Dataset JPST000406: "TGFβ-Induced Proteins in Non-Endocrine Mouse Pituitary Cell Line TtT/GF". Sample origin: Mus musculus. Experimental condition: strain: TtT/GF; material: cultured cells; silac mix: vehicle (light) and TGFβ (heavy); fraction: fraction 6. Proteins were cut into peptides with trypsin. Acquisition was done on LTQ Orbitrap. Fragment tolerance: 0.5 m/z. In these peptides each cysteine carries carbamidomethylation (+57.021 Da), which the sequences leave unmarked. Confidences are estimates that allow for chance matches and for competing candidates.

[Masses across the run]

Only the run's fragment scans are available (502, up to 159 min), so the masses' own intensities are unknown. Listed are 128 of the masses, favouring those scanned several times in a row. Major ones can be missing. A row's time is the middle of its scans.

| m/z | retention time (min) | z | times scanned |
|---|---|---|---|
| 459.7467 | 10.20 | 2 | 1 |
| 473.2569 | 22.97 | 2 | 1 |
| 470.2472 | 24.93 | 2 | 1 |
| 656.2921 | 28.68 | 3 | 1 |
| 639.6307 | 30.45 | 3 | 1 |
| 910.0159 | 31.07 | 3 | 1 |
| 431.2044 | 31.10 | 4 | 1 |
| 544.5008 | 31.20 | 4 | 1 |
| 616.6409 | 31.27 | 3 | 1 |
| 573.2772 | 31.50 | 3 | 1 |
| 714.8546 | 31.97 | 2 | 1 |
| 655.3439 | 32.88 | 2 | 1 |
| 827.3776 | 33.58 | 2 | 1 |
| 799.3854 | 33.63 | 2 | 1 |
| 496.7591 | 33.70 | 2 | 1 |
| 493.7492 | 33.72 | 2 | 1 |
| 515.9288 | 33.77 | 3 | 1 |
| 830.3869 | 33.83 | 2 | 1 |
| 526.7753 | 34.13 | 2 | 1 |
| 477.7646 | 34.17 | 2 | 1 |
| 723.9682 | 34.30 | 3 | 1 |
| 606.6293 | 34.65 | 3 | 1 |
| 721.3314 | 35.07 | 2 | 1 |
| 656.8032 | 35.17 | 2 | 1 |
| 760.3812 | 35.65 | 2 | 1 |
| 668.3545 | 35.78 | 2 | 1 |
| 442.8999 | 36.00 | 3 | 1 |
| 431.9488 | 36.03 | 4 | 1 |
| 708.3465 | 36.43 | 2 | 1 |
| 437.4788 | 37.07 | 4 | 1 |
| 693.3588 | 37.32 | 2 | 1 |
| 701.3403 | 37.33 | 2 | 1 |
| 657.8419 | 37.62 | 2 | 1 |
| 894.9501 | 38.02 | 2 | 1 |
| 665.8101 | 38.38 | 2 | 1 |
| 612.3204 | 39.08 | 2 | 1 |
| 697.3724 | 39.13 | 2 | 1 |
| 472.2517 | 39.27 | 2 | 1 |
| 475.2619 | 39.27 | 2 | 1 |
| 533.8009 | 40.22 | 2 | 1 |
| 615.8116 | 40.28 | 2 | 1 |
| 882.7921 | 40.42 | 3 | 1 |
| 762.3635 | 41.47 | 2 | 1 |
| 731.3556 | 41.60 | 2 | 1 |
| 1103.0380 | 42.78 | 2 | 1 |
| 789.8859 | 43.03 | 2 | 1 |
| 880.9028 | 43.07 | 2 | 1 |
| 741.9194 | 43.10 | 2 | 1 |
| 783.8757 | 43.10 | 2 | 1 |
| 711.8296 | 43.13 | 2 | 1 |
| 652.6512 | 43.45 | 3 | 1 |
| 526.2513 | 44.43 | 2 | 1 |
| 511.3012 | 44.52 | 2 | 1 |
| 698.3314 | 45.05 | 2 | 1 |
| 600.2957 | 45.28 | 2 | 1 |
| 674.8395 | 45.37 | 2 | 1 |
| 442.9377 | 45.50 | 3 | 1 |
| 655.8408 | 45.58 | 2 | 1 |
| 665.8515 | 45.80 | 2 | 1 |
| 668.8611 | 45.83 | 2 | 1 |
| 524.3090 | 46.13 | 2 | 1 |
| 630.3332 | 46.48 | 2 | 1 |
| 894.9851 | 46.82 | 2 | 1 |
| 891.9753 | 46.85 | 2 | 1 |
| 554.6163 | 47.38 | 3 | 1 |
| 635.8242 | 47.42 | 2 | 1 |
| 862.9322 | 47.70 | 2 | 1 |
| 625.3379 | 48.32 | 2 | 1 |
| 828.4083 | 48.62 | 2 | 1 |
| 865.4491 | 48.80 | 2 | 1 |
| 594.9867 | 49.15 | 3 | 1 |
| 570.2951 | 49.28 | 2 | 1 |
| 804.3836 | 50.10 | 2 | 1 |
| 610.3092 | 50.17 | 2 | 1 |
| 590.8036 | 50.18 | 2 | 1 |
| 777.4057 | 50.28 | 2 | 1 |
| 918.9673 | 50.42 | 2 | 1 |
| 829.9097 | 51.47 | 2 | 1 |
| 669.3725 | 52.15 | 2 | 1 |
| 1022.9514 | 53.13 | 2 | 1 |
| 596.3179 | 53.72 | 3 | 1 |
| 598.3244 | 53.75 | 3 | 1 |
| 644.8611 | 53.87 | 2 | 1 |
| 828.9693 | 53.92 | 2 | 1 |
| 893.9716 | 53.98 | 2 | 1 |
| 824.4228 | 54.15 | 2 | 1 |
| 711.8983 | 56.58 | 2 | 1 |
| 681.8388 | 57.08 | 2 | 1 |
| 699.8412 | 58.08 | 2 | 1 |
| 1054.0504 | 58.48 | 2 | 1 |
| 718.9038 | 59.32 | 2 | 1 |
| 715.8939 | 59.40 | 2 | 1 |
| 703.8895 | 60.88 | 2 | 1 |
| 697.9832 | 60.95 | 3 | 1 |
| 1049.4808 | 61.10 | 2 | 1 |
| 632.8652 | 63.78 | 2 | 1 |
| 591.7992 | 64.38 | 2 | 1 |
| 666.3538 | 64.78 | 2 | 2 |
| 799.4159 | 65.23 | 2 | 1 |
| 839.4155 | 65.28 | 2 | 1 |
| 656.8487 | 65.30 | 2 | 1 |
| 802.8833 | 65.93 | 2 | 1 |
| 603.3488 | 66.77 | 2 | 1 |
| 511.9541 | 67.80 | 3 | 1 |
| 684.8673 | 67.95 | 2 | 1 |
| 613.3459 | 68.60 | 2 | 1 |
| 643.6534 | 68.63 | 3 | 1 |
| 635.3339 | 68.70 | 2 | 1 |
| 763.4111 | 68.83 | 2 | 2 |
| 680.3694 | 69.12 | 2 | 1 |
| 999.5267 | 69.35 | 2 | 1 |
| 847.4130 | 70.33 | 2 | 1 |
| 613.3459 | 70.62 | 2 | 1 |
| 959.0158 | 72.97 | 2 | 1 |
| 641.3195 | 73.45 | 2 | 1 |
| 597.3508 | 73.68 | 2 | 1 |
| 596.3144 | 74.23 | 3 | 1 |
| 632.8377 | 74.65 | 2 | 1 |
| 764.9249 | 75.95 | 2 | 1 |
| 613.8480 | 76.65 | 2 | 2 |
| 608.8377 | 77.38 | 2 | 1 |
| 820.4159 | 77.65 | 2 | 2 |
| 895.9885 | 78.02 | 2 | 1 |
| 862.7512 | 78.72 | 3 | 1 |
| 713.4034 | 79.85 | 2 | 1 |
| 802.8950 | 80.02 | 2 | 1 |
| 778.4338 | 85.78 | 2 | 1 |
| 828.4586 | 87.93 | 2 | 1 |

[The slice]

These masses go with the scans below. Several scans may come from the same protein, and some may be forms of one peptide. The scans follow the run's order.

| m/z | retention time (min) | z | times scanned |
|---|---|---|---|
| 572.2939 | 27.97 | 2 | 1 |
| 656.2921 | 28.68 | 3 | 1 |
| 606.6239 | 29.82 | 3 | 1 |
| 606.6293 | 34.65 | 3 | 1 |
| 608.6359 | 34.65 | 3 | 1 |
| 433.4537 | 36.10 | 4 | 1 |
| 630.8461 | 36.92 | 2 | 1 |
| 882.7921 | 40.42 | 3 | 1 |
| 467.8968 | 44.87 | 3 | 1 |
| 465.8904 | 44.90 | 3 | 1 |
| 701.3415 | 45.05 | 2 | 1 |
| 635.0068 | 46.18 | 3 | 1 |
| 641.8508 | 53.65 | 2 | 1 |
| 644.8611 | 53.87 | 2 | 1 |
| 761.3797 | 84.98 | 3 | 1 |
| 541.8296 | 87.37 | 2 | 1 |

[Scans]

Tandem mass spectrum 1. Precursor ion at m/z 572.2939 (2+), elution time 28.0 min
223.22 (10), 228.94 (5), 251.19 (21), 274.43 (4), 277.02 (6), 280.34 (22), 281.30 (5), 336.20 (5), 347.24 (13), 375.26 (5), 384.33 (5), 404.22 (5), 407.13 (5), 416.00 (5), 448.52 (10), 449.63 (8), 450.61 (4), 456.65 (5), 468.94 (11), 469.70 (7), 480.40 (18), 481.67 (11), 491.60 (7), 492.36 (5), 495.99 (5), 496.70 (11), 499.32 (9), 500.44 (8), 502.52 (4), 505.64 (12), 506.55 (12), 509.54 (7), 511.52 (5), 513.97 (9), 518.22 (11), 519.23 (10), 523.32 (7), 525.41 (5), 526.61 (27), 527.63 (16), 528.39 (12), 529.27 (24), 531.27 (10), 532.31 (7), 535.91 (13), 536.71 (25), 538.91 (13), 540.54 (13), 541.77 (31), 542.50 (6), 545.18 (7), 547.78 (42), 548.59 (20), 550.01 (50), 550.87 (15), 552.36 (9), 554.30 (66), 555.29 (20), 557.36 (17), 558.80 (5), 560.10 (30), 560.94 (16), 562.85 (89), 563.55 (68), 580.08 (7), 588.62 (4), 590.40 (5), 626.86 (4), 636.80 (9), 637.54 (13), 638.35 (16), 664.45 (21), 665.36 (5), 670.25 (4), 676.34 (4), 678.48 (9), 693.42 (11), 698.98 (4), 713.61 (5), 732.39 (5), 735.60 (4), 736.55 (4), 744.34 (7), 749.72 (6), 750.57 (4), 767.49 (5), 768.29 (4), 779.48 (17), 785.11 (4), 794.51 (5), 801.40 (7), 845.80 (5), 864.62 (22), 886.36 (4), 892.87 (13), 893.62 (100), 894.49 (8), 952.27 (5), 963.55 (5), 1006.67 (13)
Fragment ions: 280.34 [y_2], 664.45 [y_6], 779.48 [y_7], 893.62 [y_8], 1006.67 [y_9], 251.19 [b_2], 480.40 [b_4], 638.35 [b_6], 735.60 [b_7], 864.62 [b_8], 963.55 [b_9], 347.24 [b_3-H2O], 223.22 [a_2], 562.85 [p-H2O++], 665.36 [y_6 M+1], 894.49 [y_8 M+1]
Potential peptides:
1. HINDSAPEVR(+6) (prob. 0.99)
Source protein: Cytoskeleton-associated protein 5 (Ckap5, A2AGT5)

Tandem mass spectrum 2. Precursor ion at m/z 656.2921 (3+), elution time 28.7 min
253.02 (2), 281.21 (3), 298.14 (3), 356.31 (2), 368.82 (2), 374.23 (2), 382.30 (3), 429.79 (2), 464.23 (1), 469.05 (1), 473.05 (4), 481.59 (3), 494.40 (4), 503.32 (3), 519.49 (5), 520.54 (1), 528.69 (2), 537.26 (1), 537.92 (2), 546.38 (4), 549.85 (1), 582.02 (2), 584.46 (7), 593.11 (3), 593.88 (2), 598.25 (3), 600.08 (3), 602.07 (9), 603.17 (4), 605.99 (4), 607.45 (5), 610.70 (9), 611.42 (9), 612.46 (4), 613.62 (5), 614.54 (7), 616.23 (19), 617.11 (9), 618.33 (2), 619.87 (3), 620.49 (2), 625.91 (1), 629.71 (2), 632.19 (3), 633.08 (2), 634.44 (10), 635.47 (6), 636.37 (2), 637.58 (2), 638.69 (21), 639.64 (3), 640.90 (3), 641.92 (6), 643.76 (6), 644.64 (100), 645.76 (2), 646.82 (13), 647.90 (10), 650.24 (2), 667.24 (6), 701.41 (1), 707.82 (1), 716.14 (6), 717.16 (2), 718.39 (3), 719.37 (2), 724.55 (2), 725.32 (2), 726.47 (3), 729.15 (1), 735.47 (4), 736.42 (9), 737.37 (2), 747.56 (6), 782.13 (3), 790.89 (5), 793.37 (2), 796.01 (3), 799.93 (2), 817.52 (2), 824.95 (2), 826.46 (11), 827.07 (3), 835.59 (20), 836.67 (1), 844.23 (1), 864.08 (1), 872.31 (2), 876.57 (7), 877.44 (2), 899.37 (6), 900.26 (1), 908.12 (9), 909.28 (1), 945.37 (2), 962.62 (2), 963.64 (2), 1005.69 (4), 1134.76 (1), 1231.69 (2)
Fragment ions: 382.30 [y_4], 519.49 [y_5], 634.44 [y_6], 747.56 [y_7], 876.57 [y_8], 1005.69 [y_9], 503.32 [y_9++], 1231.69 [y_11], 616.23 [y_11++], 735.47 [y_13++], 799.93 [y_14++], 835.59 [y_15++], 298.14 [b_2], 736.42 [b_6], 546.38 [b_9++], 610.70 [b_10++], 908.12 [b_16++], 826.46 [y_15-H2O++], 718.39 [b_6-H2O], 602.07 [b_10-H2O++], 520.54 [y_5 M+1], 719.37 [b_6-H2O M+1], 737.37 [b_6 M+1], 877.44 [y_8 M+1]
Potential peptides:
1. CHAEHTPEEEIDHTGAK(+6) (prob. 0.99)
Source protein: Heat shock 70 kDa protein 4L (Hspa4l, P48722)

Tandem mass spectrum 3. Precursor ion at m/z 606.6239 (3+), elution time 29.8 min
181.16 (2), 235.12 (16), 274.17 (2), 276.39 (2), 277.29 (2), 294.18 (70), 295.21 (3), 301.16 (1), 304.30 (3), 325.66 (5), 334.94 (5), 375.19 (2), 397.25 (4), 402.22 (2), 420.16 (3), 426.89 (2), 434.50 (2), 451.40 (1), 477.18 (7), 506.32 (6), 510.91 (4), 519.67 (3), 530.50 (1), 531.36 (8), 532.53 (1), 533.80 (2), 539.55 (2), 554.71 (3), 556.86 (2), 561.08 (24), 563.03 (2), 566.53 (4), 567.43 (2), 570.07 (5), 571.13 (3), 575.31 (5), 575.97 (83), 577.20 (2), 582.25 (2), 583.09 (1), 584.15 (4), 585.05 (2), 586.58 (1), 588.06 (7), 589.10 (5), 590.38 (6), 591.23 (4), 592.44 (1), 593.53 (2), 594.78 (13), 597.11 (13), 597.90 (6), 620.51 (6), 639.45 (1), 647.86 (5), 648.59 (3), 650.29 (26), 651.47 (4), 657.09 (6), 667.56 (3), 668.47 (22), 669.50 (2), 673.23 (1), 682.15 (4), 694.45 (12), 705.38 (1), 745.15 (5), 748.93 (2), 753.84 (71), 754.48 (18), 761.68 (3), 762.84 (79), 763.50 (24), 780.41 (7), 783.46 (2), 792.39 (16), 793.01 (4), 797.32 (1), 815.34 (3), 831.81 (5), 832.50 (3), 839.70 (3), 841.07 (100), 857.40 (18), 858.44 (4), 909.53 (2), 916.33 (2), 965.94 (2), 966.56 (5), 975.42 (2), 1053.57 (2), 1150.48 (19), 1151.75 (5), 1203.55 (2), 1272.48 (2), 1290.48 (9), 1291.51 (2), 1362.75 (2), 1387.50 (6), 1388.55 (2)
Fragment ions: 294.18 [y_2], 506.32 [y_4], 780.41 [y_6], 966.56 [y_8], 1150.48 [y_10], 575.97 [y_10++], 748.93 [y_13++], 792.39 [y_14++], 841.07 [y_15++], 561.08 [y_15+++], 235.12 [b_2], 668.47 [b_6], 426.89 [b_8++], 519.67 [b_10++], 762.84 [b_14++], 650.29 [b_6-H2O], 753.84 [b_14-H2O++], 651.47 [b_6-H2O M+1], 669.50 [b_6 M+1]
Potential peptides:
1. HPSK(+6)PDPSGECNPDLR(+6) (prob. 0.99)
Source protein: Histone-binding protein RBBP4 (Rbbp4, Q60972)

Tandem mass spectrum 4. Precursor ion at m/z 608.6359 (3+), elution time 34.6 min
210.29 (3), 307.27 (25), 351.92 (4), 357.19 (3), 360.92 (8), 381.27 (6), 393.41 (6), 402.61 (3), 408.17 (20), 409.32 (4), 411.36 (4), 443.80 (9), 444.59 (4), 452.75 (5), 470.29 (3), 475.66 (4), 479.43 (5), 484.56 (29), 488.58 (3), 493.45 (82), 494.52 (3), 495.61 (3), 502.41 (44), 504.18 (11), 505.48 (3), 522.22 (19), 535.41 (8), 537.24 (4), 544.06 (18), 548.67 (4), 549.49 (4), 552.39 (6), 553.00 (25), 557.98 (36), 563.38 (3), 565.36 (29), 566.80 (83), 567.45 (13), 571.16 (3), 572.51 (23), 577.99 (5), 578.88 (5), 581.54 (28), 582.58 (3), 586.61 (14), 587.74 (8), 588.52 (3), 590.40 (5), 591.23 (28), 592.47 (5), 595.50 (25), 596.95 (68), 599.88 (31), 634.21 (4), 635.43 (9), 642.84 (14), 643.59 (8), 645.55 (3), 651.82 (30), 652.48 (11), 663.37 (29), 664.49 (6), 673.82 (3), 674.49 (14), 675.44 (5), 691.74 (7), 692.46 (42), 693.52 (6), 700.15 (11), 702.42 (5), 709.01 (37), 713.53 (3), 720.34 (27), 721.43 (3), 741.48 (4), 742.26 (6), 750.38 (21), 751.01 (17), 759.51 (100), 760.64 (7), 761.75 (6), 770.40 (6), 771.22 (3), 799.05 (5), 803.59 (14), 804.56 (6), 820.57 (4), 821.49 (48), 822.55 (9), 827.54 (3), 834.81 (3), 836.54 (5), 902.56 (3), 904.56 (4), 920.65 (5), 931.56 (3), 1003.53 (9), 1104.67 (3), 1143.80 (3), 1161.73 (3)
Fragment ions: 210.29 [y_2], 307.27 [y_3], 408.17 [y_4], 522.22 [y_5], 635.43 [y_6], 692.46 [y_7], 821.49 [y_8], 920.65 [y_9], 1104.67 [y_11], 553.00 [y_11++], 1161.73 [y_12], 581.54 [y_12++], 381.27 [b_4], 535.41 [b_6], 663.37 [b_7], 720.34 [b_8], 360.92 [b_8++], 904.56 [b_10], 1003.53 [b_11], 502.41 [b_11++], 566.80 [b_12++], 595.50 [b_13++], 651.82 [b_14++], 709.01 [b_15++], 759.51 [b_16++], 836.54 [b_18++], 544.06 [y_11-H2O++], 572.51 [y_12-H2O++], 443.80 [b_10-H2O++], 493.45 [b_11-H2O++], 557.98 [b_12-H2O++], 642.84 [b_14-H2O++], 750.38 [b_16-H2O++], 664.49 [b_7 M+1], 693.52 [y_7 M+1], 721.43 [b_8 M+1], 822.55 [y_8 M+1]
Potential peptides:
1. HEGGPGQGPSVEGLNTPGK(+6) (prob. 0.99)
Source protein: ADP-ribosylation factor GTPase-activating protein 3 (Arfgap3, Q9D8S3)

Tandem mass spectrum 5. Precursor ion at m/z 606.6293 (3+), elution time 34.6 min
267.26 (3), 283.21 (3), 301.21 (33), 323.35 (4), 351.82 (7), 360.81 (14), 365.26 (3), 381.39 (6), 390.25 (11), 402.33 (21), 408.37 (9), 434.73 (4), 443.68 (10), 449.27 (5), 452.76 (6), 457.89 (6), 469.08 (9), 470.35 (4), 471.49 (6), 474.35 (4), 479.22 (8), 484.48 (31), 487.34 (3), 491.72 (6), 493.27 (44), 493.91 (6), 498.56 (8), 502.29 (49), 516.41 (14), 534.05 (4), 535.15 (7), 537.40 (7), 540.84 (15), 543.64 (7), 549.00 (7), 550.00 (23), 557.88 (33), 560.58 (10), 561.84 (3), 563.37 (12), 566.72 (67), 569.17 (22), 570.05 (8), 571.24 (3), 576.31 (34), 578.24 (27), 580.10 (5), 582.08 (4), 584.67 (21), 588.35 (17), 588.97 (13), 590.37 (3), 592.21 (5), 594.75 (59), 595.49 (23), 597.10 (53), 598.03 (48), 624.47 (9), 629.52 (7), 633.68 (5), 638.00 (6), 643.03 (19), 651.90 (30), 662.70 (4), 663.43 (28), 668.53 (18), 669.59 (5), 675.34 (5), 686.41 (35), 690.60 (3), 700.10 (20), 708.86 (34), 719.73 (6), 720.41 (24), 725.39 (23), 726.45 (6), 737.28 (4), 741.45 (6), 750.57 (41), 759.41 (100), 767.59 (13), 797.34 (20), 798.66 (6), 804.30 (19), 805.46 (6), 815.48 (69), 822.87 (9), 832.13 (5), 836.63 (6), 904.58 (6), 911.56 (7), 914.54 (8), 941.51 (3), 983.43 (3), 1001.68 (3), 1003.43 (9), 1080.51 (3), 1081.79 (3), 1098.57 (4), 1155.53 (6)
Compared with scan 4, the neutral mass is about 6.02 Da lighter. Recurring here: scan 4's b_11, b_11++, b_12++, b_13++, b_14++, b_15++, b_16++ and b_18++. Moved by the same mass: scan 4's y_3 to 301.21, y_4 to 402.33, y_5 to 516.41, y_6 to 629.52, y_7 to 686.41.
Fragment ions: 301.21 [y_3], 402.33 [y_4], 516.41 [y_5], 629.52 [y_6], 686.41 [y_7], 815.48 [y_8], 408.37 [y_8++], 914.54 [y_9], 457.89 [y_9++], 1001.68 [y_10], 1098.57 [y_11], 550.00 [y_11++], 578.24 [y_12++], 267.26 [b_2], 663.43 [b_7], 720.41 [b_8], 360.81 [b_8++], 904.58 [b_10], 452.76 [b_10++], 1003.43 [b_11], 502.29 [b_11++], 566.72 [b_12++], 595.49 [b_13++], 651.90 [b_14++], 708.86 [b_15++], 759.41 [b_16++], 836.63 [b_18++], 283.21 [y_3-H2O], 668.53 [y_7-H2O], 540.84 [y_11-H2O++], 767.59 [y_17-H2O++], 557.88 [b_12-H2O++], 700.10 [b_15-H2O++], 750.57 [b_16-H2O++], 669.59 [y_7-H2O M+1]
Potential peptides:
1. HEGGPGQGPSVEGLNTPGK (prob. 0.99)
Source protein: ADP-ribosylation factor GTPase-activating protein 3 (Arfgap3, Q9D8S3)

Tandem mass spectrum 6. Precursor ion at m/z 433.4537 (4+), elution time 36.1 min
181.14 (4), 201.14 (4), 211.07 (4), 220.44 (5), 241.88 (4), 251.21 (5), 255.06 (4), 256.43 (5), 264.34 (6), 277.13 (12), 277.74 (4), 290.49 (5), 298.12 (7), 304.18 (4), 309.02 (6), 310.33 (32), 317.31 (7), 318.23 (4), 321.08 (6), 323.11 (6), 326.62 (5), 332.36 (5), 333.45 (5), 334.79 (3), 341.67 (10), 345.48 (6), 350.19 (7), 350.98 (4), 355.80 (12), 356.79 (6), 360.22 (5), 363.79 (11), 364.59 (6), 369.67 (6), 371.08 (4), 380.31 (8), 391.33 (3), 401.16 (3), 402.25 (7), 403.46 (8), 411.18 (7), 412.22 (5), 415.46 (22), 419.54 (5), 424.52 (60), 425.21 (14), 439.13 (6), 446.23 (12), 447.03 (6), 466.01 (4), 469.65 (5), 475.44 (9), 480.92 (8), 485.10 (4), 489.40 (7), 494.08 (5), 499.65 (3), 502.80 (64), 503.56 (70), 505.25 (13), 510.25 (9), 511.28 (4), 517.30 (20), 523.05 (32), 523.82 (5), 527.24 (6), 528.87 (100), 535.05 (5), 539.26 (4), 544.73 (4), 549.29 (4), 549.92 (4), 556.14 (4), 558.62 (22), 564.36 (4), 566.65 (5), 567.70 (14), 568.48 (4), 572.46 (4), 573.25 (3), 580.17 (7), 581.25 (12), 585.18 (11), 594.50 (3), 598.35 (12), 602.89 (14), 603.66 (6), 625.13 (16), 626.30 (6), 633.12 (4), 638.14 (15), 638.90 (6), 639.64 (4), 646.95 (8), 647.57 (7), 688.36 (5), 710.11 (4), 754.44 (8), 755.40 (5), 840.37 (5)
Fragment ions: 181.14 [y_1], 310.33 [y_2], 439.13 [y_3], 625.13 [y_4], 754.44 [y_5], 446.23 [y_6++], 502.80 [y_7++], 567.70 [y_8++], 602.89 [y_9++], 505.25 [y_12+++], 528.87 [y_13+++], 527.24 [b_5], 598.35 [b_6], 840.37 [b_8], 646.95 [b_11++], 510.25 [b_5-NH3], 581.25 [b_6-NH3], 511.28 [b_5-NH3 M+1], 626.30 [y_4 M+1], 755.40 [y_5 M+1]
Potential peptides:
1. FAHGNAELHEWEER(+6) (prob. 0.99)
Source protein: C3H1-type domain-containing protein (Zc3h7a, Q3UBH9)

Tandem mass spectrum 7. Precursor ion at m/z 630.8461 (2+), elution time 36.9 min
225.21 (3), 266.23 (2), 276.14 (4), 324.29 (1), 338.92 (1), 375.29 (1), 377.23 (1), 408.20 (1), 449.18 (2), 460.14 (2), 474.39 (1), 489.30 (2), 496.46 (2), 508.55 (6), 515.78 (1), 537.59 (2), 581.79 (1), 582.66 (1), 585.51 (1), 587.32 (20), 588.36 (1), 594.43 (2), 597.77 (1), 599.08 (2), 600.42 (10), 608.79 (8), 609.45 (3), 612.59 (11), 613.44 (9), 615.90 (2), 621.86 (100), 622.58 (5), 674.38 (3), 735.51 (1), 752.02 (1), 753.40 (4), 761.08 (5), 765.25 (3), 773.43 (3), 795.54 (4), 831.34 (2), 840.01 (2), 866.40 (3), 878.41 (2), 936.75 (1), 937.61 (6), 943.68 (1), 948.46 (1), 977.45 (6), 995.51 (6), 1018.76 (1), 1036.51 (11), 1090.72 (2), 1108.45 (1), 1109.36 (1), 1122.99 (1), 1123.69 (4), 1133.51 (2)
Fragment ions: 266.23 [y_2], 508.55 [y_4], 937.61 [y_9], 1036.51 [y_10], 1123.69 [y_11], 225.21 [b_2], 753.40 [b_8], 995.51 [b_10], 977.45 [b_10-H2O], 621.86 [p-H2O++]
Potential peptides:
1. HSVATAADLELK(+6) (prob. 0.99)
Source protein: Proteasome adapter and scaffold protein ECM29 (Ecpas, Q6PDI5)

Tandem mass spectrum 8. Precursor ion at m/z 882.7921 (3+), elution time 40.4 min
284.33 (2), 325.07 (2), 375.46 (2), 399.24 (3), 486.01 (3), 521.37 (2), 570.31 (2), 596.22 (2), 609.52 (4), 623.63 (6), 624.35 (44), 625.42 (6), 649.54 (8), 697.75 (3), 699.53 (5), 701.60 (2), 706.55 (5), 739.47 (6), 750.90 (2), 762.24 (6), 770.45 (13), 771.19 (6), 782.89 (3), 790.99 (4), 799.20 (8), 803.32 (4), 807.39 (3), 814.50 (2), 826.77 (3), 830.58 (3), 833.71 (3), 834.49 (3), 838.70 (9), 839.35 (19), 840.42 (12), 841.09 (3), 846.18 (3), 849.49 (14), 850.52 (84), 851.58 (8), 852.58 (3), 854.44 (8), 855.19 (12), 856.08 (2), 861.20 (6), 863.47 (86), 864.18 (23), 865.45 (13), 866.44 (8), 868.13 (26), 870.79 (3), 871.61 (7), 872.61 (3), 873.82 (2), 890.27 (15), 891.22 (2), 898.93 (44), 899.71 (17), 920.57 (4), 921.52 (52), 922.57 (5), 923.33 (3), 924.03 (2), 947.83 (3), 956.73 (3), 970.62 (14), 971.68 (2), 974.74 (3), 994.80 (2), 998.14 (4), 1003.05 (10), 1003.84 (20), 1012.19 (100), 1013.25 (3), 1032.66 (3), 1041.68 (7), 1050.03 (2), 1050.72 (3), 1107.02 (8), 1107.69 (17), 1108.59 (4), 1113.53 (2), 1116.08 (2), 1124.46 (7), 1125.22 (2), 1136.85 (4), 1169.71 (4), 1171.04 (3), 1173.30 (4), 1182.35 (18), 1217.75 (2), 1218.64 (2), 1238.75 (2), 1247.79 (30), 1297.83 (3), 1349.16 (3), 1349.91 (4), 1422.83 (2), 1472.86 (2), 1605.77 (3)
Fragment ions: 284.33 [y_2], 399.24 [y_3], 624.35 [y_5], 850.52 [y_7], 921.52 [y_8], 1107.69 [y_10], 739.47 [y_13++], 1605.77 [y_14], 839.35 [y_15++], 924.03 [y_17++], 974.74 [y_18++], 1136.85 [y_21++], 375.46 [b_3], 699.53 [b_6], 871.61 [b_8], 970.62 [b_9], 1041.68 [b_10], 521.37 [b_10++], 1169.71 [b_11], 1297.83 [b_12], 649.54 [b_12++], 706.55 [b_13++], 770.45 [b_14++], 799.20 [b_15++], 863.47 [b_16++], 898.93 [b_17++], 1012.19 [b_19++], 1182.35 [b_22++], 1247.79 [b_23++], 890.27 [b_17-H2O++], 1003.05 [b_19-H2O++], 625.42 [y_5 M+1], 851.58 [y_7 M+1], 872.61 [b_8 M+1], 922.57 [y_8 M+1], 971.68 [b_9 M+1], 1108.59 [y_10 M+1]
Potential peptides:
1. VLR(+6)PQVTAVAQQNQGEAPEPQDMK(+6) (prob. 0.99)
Source protein: Cytoplasmic dynein 1 heavy chain 1 (Dync1h1, Q9JHU4)

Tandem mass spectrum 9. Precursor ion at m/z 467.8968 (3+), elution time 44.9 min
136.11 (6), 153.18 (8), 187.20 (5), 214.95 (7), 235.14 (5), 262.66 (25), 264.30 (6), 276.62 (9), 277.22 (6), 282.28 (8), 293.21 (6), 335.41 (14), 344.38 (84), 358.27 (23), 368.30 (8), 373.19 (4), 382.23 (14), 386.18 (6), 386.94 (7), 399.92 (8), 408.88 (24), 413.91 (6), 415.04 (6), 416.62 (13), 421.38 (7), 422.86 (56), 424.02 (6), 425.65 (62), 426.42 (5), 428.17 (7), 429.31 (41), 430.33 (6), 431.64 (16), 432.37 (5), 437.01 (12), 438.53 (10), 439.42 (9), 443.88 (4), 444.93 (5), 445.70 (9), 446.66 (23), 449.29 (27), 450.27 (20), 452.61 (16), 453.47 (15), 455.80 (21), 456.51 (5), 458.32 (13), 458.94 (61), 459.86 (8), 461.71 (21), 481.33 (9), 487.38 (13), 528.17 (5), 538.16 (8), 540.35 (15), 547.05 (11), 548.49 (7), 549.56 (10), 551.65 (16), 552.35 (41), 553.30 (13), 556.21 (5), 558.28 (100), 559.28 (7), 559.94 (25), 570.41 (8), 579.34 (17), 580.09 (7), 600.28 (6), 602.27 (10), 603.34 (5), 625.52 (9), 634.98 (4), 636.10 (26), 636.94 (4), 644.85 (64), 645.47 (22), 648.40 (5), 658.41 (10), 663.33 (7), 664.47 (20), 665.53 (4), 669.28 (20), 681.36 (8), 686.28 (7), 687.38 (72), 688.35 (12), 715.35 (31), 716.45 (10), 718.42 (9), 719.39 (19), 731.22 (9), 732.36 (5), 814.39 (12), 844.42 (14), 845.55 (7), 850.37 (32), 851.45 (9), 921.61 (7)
Fragment ions: 153.18 [y_1], 282.28 [y_2], 429.31 [y_3], 558.28 [y_4], 687.38 [y_5], 344.38 [y_5++], 850.37 [y_6], 425.65 [y_6++], 461.71 [y_7++], 579.34 [y_9++], 644.85 [y_10++], 382.23 [b_3], 481.33 [b_4], 552.35 [b_5], 276.62 [b_5++], 715.35 [b_6], 358.27 [b_6++], 844.42 [b_7], 422.86 [b_7++], 487.38 [b_8++], 625.52 [b_10++], 430.33 [y_3 M+1], 553.30 [b_5 M+1], 559.28 [y_4 M+1], 688.35 [y_5 M+1], 716.45 [b_6 M+1], 845.55 [b_7 M+1], 851.45 [y_6 M+1]
Potential peptides:
1. LMHVAYEEFEK(+6) (prob. 0.99)
Source protein: Cytoplasmic dynein 1 heavy chain 1 (Dync1h1, Q9JHU4)

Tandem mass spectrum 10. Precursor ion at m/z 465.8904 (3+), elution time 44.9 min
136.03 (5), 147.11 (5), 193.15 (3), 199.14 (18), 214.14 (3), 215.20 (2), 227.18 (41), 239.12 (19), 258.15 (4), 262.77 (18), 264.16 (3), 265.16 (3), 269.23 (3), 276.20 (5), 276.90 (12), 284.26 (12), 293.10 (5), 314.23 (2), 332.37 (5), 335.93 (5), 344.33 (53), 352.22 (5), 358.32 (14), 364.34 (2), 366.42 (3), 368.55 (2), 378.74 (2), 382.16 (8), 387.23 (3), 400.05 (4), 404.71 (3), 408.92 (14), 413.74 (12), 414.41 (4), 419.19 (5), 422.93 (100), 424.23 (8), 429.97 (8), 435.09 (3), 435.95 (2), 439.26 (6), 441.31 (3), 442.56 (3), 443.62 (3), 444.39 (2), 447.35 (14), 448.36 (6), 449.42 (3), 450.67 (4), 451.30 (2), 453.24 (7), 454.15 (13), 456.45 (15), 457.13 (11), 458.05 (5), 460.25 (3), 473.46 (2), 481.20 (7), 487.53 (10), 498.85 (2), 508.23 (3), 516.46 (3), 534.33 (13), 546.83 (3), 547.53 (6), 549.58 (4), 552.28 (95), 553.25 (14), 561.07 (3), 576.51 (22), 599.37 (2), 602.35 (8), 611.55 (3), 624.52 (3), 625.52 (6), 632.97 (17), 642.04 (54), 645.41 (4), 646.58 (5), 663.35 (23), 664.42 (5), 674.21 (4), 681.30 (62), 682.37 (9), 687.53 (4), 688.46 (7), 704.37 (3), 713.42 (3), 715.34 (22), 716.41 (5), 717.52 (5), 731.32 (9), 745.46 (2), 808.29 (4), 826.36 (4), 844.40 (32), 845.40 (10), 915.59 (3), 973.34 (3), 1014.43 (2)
Against scan 9, the neutral mass is about 6.02 Da lighter. Recurring here: that scan's b_3, b_4, b_6, b_6++ and b_8++. Shifted by that mass, divided by the ion's charge: scan 9's y_1 to 147.11, y_2 to 276.20, y_5 to 681.30, y_9++ to 576.51, y_10++ to 642.04.
Fragment ions: 147.11 [y_1], 276.20 [y_2], 681.30 [y_5], 1014.43 [y_8], 576.51 [y_9++], 642.04 [y_10++], 382.16 [b_3], 481.20 [b_4], 715.34 [b_6], 358.32 [b_6++], 973.34 [b_8], 487.53 [b_8++], 258.15 [y_2-H2O], 632.97 [y_10-H2O++], 227.18 [b_2-H2O], 276.90 [b_5++ or y_4++], 413.74 [b_7-H2O++ or y_6-H2O++], 422.93 [y_6++ or b_7++], 534.33 [y_4-H2O or b_5-H2O], 552.28 [y_4 or b_5], 844.40 [y_6 or b_7], 136.03 [immonium Y], 682.37 [y_5 M+1], 716.41 [b_6 M+1]
Potential peptides:
1. LMHVAYEEFEK (prob. 0.99)
Source protein: Cytoplasmic dynein 1 heavy chain 1 (Dync1h1, Q9JHU4)

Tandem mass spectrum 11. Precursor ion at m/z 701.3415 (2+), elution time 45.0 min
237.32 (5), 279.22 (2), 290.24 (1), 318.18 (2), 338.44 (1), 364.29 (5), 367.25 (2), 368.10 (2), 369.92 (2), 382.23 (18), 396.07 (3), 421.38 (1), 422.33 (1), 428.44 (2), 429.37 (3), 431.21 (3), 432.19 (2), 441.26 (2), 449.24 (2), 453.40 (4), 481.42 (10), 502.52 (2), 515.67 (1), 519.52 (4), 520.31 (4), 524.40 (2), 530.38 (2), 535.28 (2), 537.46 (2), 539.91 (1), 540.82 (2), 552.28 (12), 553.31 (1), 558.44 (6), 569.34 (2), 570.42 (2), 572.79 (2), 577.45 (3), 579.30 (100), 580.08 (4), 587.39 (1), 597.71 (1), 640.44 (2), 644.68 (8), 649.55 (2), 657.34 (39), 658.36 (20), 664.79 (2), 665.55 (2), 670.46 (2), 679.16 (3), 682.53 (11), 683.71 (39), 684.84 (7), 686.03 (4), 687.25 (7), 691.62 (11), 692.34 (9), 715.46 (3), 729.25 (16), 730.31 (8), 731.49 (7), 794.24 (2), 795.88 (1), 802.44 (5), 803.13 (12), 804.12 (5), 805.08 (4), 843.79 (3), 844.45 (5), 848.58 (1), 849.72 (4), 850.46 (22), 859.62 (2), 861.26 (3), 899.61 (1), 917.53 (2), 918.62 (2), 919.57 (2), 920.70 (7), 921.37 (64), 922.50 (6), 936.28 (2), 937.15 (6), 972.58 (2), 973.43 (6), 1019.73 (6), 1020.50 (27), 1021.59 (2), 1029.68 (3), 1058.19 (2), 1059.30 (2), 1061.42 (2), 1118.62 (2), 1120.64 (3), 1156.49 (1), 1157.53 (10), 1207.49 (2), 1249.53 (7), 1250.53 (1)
Same neutral mass as scan 9, at another charge and at about the same time. Recurring here: that scan's b_3, b_4, b_5, b_6, b_7, y_3, y_6 and y_9++.
Fragment ions: 429.37 [y_3], 850.46 [y_6], 921.37 [y_7], 1020.50 [y_8], 1157.53 [y_9], 579.30 [y_9++], 382.23 [b_3], 481.42 [b_4], 552.28 [b_5], 715.46 [b_6], 844.45 [b_7], 973.43 [b_8], 1120.64 [b_9], 1249.53 [b_10], 364.29 [b_3-H2O], 692.34 [p-H2O++], 553.31 [b_5 M+1], 922.50 [y_7 M+1], 1021.59 [y_8 M+1], 1250.53 [b_10 M+1]
Potential peptides:
1. LMHVAYEEFEK(+6) (prob. 0.99)
Source protein: Cytoplasmic dynein 1 heavy chain 1 (Dync1h1, Q9JHU4)

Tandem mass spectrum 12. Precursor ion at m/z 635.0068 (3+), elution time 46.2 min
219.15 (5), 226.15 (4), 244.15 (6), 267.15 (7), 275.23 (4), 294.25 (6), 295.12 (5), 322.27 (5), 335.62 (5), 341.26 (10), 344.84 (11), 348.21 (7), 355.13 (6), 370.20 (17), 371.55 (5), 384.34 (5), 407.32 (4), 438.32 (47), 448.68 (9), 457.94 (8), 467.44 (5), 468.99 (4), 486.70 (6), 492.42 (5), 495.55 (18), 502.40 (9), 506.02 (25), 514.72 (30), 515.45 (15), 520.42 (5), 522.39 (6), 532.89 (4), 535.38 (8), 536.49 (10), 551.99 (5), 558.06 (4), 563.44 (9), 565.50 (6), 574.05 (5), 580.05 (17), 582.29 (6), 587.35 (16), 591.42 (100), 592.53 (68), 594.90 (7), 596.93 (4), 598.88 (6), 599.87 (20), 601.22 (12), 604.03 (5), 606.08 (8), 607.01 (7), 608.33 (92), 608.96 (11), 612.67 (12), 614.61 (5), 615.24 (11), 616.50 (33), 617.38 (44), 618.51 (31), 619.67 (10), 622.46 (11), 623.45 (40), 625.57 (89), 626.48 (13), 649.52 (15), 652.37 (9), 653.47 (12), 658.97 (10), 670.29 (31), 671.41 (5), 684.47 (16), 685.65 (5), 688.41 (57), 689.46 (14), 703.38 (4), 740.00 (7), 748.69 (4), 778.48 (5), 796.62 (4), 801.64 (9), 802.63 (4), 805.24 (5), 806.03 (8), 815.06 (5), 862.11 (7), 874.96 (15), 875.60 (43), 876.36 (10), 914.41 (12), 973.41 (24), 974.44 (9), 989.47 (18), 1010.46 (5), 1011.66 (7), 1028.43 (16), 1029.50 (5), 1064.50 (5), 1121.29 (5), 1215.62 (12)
Fragment ions: 294.25 [y_2], 407.32 [y_3], 536.49 [y_4], 649.52 [y_5], 778.48 [y_6], 875.60 [y_7], 438.32 [y_7++], 989.47 [y_8], 495.55 [y_8++], 1215.62 [y_10], 608.33 [y_10++], 658.97 [y_11++], 815.06 [y_15++], 275.23 [b_2], 587.35 [b_6], 688.41 [b_7], 344.84 [b_7++], 914.41 [b_9], 457.94 [b_9++], 1028.43 [b_10], 514.72 [b_10++], 563.44 [b_11++], 684.47 [b_13++], 862.11 [b_16++], 370.20 [b_3-H2O], 670.29 [b_7-H2O], 506.02 [b_10-H2O++], 671.41 [b_7-H2O M+1], 689.46 [b_7 M+1], 1029.50 [b_10 M+1]
Potential peptides:
1. HHLGAATPENPEIELLR(+6) (prob. 0.99)
Source protein: c-Myc-binding protein (Mycbp, Q9EQS3)

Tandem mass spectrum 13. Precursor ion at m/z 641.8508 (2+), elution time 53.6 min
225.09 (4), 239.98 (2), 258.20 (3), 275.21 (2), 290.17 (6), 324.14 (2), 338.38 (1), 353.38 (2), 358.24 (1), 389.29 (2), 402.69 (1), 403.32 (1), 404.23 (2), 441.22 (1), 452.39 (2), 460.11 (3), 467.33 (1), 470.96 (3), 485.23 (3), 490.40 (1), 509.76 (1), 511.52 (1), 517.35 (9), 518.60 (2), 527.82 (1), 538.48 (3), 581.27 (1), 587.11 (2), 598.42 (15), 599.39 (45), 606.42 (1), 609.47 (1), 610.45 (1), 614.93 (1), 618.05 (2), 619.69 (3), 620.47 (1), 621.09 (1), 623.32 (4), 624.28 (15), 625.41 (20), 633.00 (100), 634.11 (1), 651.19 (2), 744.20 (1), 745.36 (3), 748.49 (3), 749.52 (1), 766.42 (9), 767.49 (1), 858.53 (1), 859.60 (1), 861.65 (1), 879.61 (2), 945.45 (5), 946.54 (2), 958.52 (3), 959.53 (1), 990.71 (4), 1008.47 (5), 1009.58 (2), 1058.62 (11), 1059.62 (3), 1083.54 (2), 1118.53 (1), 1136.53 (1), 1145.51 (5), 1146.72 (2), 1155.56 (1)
Fragment ions: 275.21 [y_2], 517.35 [y_4], 745.36 [y_6], 945.45 [y_8], 1058.62 [y_9], 1145.51 [y_10], 225.09 [b_2], 538.48 [b_5], 766.42 [b_7], 879.61 [b_8], 1008.47 [b_9], 258.20 [y_2-NH3], 748.49 [b_7-H2O], 990.71 [b_9-H2O], 623.32 [a_6], 633.00 [p-H2O++], 749.52 [b_7-H2O M+1], 767.49 [b_7 M+1], 946.54 [y_8 M+1], 1009.58 [b_9 M+1], 1059.62 [y_9 M+1]
Potential peptides:
1. HSLSLLDLEQK (prob. 0.99)
Source protein: Peroxisomal biogenesis factor 3 (Pex3, Q9QXY9)

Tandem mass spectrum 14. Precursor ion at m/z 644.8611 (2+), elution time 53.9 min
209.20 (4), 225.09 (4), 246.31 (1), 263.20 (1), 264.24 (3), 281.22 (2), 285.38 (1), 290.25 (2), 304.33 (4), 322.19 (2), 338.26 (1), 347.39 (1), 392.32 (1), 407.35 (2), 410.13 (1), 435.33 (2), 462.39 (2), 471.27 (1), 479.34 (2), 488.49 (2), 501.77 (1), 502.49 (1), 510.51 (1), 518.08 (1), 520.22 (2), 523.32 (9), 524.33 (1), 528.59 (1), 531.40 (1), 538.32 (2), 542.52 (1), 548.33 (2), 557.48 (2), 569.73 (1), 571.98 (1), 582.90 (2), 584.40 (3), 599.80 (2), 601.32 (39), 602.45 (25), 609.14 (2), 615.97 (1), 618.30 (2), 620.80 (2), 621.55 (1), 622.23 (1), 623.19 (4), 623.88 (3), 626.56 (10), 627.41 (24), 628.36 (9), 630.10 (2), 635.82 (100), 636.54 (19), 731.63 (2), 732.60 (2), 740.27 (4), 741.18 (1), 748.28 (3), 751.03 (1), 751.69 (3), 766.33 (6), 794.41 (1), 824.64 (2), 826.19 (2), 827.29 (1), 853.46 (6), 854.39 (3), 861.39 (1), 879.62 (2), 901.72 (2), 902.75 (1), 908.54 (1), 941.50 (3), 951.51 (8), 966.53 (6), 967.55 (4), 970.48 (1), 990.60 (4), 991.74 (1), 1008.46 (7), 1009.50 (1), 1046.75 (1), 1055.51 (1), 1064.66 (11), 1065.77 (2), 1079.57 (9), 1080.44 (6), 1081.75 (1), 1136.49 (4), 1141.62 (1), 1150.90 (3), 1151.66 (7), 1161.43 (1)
Against scan 13, this peptide measures about 6.02 Da heavier. The peaks in common include that scan's b_2, b_5, b_7 and b_9. Shifted by that mass: that scan's y_2 to 281.22, y_4 to 523.32, y_8 to 951.51, y_9 to 1064.66, y_10 to 1151.66.
Fragment ions: 281.22 [y_2], 523.32 [y_4], 951.51 [y_8], 1064.66 [y_9], 1151.66 [y_10], 225.09 [b_2], 538.32 [b_5], 766.33 [b_7], 1008.46 [b_9], 1136.49 [b_10], 264.24 [y_2-NH3], 748.28 [b_7-H2O], 990.60 [b_9-H2O], 635.82 [p-H2O++], 636.54 [p-NH3++], 524.33 [y_4 M+1], 991.74 [b_9-H2O M+1], 1009.50 [b_9 M+1], 1065.77 [y_9 M+1]
Potential peptides:
1. HSLSLLDLEQK(+6) (prob. 0.99)
Source protein: Peroxisomal biogenesis factor 3 (Pex3, Q9QXY9)

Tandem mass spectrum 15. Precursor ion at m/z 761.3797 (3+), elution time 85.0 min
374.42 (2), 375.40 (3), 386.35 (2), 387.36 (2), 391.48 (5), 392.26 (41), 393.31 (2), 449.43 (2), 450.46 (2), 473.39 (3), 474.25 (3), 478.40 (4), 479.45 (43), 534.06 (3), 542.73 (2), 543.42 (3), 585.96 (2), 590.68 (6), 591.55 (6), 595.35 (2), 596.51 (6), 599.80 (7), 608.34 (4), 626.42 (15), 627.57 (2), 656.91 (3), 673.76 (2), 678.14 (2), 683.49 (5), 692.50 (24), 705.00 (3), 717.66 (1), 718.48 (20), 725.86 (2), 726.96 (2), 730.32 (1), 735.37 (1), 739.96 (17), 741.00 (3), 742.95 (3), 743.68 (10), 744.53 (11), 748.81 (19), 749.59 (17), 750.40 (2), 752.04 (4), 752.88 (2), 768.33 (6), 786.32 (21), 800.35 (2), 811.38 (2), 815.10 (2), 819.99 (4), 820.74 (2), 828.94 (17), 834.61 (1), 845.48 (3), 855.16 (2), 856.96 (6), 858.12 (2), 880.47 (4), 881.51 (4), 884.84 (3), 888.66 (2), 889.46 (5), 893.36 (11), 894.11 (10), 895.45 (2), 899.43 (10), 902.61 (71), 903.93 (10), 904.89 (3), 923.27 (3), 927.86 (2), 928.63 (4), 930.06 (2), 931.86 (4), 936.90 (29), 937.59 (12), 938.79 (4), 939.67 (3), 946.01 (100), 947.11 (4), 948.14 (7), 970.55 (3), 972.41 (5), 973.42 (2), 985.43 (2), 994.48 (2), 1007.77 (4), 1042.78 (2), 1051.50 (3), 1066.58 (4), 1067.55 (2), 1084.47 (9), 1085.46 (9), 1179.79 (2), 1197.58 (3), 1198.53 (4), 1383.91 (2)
Fragment ions: 392.26 [y_3], 479.45 [y_4], 626.42 [y_5], 786.32 [y_6], 899.43 [y_7], 970.55 [y_8], 1084.47 [y_9], 1197.58 [y_10], 972.41 [b_9], 1085.46 [b_10], 1198.53 [b_11], 656.91 [b_12++], 692.50 [b_13++], 748.81 [b_14++], 828.94 [b_15++], 902.61 [b_16++], 946.01 [b_17++], 994.48 [b_18++], 1051.50 [b_19++], 608.34 [y_5-H2O], 768.33 [y_6-H2O], 1066.58 [y_9-H2O], 739.96 [b_14-H2O++], 893.36 [b_16-H2O++], 936.90 [b_17-H2O++], 393.31 [y_3 M+1], 627.57 [y_5 M+1], 973.42 [b_9 M+1], 1067.55 [y_9-H2O M+1]
Potential peptides:
1. HLYTLDGGDIINALCFSPNR(+6) (prob. 0.99)
Source protein: Small ribosomal subunit protein RACK1 (Rack1, P68040)

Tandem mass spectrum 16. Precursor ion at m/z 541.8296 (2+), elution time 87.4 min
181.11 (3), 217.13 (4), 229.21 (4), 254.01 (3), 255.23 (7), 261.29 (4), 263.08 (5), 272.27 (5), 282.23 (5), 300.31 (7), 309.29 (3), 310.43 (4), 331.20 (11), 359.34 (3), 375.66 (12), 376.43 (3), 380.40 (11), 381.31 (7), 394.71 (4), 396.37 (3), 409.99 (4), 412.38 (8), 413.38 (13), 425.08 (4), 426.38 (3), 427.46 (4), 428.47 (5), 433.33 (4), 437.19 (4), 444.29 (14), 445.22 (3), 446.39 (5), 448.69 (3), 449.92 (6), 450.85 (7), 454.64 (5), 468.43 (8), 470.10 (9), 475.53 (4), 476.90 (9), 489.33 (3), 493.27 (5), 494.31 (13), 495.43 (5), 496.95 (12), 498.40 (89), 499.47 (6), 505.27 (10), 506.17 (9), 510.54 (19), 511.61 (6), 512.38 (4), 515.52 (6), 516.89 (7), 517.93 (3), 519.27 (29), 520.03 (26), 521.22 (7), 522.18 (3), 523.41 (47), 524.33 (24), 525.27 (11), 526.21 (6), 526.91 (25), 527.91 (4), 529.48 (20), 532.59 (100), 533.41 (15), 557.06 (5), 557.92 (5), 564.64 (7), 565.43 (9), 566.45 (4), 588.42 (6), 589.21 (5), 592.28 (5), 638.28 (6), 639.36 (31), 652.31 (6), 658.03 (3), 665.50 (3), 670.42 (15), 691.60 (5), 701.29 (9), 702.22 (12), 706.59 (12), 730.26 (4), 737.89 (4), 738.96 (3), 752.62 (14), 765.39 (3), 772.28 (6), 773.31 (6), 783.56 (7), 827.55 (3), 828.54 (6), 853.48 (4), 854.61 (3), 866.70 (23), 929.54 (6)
Fragment ions: 300.31 [y_2], 413.38 [y_3], 639.36 [y_5], 752.62 [y_6], 866.70 [y_7], 217.13 [b_2], 331.20 [b_3], 444.29 [b_4], 670.42 [b_6], 783.56 [b_7], 282.23 [y_2-H2O], 396.37 [y_3-NH3], 532.59 [p-H2O++], 445.22 [b_4 M+1]
Potential peptides:
1. DTNLLILFK(+6) (prob. 0.99)
Source protein: Lupus La protein homolog (Ssb, P32067)

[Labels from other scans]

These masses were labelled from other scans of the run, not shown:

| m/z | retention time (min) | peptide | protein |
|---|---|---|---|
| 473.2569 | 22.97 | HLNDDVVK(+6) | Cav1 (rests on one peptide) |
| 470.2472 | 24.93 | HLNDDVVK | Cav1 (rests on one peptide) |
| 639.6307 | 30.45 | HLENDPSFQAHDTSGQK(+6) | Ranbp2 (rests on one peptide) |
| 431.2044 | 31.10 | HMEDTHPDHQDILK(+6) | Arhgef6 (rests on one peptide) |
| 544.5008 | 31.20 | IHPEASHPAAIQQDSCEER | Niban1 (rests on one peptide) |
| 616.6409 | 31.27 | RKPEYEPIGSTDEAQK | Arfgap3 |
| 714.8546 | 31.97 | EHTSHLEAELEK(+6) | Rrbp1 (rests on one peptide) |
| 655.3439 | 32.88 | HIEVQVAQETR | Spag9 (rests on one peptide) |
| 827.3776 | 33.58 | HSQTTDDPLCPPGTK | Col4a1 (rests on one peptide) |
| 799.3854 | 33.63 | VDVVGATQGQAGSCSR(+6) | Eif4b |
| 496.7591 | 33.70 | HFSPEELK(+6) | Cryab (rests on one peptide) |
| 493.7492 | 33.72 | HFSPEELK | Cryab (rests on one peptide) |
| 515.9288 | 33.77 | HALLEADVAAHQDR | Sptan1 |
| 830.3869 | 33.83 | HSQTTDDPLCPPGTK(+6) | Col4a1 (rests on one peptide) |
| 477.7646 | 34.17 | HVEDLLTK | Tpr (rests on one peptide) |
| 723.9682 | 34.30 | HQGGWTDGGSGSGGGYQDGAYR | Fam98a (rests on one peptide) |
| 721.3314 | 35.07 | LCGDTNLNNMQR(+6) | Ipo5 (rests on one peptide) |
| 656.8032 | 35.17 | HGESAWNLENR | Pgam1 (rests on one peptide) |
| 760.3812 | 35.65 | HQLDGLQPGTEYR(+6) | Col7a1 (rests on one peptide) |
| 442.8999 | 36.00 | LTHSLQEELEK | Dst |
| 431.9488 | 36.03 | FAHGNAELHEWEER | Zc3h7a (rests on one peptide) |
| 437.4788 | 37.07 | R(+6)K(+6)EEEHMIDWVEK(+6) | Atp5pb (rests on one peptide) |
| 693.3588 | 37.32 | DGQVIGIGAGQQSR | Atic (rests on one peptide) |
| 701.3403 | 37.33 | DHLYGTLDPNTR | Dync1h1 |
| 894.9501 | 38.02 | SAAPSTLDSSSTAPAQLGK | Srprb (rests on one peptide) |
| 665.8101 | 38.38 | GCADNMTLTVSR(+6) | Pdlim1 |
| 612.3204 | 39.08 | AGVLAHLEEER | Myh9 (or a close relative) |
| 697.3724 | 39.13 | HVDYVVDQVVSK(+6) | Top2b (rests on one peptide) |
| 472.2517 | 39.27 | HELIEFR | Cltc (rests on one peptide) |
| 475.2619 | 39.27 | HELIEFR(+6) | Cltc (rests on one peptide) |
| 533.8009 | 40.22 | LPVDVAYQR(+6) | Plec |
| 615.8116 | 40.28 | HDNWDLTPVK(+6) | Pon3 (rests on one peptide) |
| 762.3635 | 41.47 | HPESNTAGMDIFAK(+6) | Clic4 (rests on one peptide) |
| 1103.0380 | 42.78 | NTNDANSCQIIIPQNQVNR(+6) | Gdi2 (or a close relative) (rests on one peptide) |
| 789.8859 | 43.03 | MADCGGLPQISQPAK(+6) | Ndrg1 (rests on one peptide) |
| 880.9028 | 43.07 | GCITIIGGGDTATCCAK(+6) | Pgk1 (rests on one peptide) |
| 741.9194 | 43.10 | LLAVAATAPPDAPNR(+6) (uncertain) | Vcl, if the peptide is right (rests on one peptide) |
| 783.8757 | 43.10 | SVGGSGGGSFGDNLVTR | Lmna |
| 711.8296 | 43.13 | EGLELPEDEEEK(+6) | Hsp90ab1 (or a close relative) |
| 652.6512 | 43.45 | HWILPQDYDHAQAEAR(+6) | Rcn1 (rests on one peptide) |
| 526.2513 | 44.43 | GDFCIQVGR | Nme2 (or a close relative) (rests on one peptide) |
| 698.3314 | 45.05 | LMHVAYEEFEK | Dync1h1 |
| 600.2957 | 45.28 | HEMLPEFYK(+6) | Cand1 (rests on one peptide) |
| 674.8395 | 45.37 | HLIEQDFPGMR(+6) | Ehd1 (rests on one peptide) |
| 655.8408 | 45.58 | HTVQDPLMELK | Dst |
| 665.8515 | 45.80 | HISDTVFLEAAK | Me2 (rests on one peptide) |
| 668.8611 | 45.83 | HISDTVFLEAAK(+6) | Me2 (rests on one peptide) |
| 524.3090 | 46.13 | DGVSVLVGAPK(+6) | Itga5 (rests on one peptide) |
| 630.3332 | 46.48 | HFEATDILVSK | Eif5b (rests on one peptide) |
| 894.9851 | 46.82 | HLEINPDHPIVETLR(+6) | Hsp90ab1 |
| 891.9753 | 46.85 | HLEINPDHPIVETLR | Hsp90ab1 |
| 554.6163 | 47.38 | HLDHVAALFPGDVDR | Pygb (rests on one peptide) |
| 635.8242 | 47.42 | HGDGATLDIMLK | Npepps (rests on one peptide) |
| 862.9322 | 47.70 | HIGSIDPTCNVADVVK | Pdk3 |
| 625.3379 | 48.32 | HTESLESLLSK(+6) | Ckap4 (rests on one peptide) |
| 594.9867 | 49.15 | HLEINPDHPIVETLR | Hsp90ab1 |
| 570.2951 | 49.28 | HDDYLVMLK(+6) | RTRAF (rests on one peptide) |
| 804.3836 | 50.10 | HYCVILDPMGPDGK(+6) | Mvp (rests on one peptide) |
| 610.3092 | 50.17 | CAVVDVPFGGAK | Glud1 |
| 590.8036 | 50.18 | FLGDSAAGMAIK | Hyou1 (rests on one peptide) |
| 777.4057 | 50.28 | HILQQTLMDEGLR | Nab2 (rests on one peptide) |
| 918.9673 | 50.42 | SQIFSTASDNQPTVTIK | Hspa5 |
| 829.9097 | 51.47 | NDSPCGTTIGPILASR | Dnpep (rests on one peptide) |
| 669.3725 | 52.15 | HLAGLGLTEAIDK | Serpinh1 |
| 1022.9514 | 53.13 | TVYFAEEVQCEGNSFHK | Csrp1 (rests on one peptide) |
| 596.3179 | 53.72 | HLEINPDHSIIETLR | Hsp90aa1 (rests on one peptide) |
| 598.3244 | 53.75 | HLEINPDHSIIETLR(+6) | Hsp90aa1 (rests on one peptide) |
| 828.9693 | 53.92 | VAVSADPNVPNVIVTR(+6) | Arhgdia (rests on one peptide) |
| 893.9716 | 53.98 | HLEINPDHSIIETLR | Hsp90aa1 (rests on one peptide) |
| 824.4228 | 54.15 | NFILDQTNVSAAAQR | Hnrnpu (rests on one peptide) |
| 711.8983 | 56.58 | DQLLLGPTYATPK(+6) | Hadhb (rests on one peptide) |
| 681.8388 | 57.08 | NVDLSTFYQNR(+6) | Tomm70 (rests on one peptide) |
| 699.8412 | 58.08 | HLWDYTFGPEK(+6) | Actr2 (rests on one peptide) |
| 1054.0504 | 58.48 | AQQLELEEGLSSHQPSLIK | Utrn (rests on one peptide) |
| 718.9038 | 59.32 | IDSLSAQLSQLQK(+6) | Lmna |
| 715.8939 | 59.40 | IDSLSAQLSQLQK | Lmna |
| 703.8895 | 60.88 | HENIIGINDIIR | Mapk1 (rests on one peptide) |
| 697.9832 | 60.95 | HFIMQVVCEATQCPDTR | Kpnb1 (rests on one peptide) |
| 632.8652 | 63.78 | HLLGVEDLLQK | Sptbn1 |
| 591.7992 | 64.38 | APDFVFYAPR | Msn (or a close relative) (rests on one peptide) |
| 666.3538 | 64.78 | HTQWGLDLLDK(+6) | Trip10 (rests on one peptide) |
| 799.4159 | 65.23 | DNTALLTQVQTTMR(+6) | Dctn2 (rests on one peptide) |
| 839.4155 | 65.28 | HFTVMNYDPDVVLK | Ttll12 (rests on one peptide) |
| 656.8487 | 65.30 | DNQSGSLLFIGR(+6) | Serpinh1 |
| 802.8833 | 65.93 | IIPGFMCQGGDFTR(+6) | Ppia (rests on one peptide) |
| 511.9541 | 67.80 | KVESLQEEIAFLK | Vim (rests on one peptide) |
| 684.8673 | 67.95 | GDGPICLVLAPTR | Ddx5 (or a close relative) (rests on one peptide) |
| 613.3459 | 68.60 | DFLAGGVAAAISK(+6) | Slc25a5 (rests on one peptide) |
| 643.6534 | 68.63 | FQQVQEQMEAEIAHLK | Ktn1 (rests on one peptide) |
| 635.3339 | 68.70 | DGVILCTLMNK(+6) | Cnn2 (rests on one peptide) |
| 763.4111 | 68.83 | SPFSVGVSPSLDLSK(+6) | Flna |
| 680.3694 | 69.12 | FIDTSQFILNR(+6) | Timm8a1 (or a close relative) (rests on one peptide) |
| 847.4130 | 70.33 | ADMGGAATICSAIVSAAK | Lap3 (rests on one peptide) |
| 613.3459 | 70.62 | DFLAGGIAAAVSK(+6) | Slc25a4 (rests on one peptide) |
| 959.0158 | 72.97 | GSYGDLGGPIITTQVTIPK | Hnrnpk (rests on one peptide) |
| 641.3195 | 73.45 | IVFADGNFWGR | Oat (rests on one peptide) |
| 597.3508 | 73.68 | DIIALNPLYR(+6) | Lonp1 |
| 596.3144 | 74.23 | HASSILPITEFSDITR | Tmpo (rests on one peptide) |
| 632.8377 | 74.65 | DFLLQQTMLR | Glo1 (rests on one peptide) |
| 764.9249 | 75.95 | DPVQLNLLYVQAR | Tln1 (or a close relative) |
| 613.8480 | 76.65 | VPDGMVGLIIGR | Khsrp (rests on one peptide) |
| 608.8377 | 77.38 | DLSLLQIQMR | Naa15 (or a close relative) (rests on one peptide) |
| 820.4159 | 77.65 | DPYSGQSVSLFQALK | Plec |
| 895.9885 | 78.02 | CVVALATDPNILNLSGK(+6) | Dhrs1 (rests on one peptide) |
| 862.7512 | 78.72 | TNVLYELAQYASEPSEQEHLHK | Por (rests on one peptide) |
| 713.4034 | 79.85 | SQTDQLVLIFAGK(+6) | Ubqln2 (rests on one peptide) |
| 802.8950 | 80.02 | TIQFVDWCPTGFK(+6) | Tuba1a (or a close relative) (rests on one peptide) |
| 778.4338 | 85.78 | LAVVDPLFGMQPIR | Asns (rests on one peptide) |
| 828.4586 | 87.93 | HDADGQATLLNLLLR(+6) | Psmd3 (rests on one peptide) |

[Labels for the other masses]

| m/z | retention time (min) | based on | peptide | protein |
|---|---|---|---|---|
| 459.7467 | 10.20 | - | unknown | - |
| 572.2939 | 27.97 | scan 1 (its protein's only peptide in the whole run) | HINDSAPEVR(+6) | Ckap5 (rests on one peptide) |
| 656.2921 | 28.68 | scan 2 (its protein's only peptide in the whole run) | CHAEHTPEEEIDHTGAK(+6) | Hspa4l (rests on one peptide) |
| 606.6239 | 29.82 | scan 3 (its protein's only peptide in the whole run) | HPSK(+6)PDPSGECNPDLR(+6) | Rbbp4 (rests on one peptide) |
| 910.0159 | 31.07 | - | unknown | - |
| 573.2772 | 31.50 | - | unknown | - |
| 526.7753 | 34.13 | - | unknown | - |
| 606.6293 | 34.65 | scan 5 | HEGGPGQGPSVEGLNTPGK | Arfgap3 |
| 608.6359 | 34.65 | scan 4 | HEGGPGQGPSVEGLNTPGK(+6) | Arfgap3 |
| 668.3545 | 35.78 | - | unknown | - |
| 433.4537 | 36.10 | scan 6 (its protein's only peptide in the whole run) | FAHGNAELHEWEER(+6) | Zc3h7a (rests on one peptide) |
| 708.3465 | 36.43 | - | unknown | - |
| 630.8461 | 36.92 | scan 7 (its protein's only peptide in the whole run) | HSVATAADLELK(+6) | Ecpas (rests on one peptide) |
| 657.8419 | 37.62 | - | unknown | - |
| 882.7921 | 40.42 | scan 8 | VLR(+6)PQVTAVAQQNQGEAPEPQDMK(+6) | Dync1h1 |
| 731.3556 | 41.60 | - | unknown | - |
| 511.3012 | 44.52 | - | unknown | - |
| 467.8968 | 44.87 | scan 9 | LMHVAYEEFEK(+6) | Dync1h1 |
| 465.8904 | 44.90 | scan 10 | LMHVAYEEFEK | Dync1h1 |
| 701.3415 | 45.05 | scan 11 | LMHVAYEEFEK(+6) | Dync1h1 |
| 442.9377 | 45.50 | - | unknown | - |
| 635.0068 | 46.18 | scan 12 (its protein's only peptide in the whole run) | HHLGAATPENPEIELLR(+6) | Mycbp (rests on one peptide) |
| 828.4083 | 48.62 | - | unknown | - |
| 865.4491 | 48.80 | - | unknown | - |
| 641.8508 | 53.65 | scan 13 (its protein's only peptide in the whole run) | HSLSLLDLEQK | Pex3 (rests on one peptide) |
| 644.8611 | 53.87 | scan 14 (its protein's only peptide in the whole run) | HSLSLLDLEQK(+6) | Pex3 (rests on one peptide) |
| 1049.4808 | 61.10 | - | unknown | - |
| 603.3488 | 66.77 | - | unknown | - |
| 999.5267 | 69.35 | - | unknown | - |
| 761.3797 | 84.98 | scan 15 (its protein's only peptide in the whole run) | HLYTLDGGDIINALCFSPNR(+6) | Rack1 (rests on one peptide) |
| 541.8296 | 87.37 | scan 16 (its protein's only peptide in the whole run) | DTNLLILFK(+6) | Ssb (rests on one peptide) |

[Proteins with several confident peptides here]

- Scans 8, 9, 10 and 11: 2 peptides of Cytoplasmic dynein 1 heavy chain 1 (Dync1h1, Q9JHU4). These scans cover residues 399-409 and 481-504 of its 4644 residues.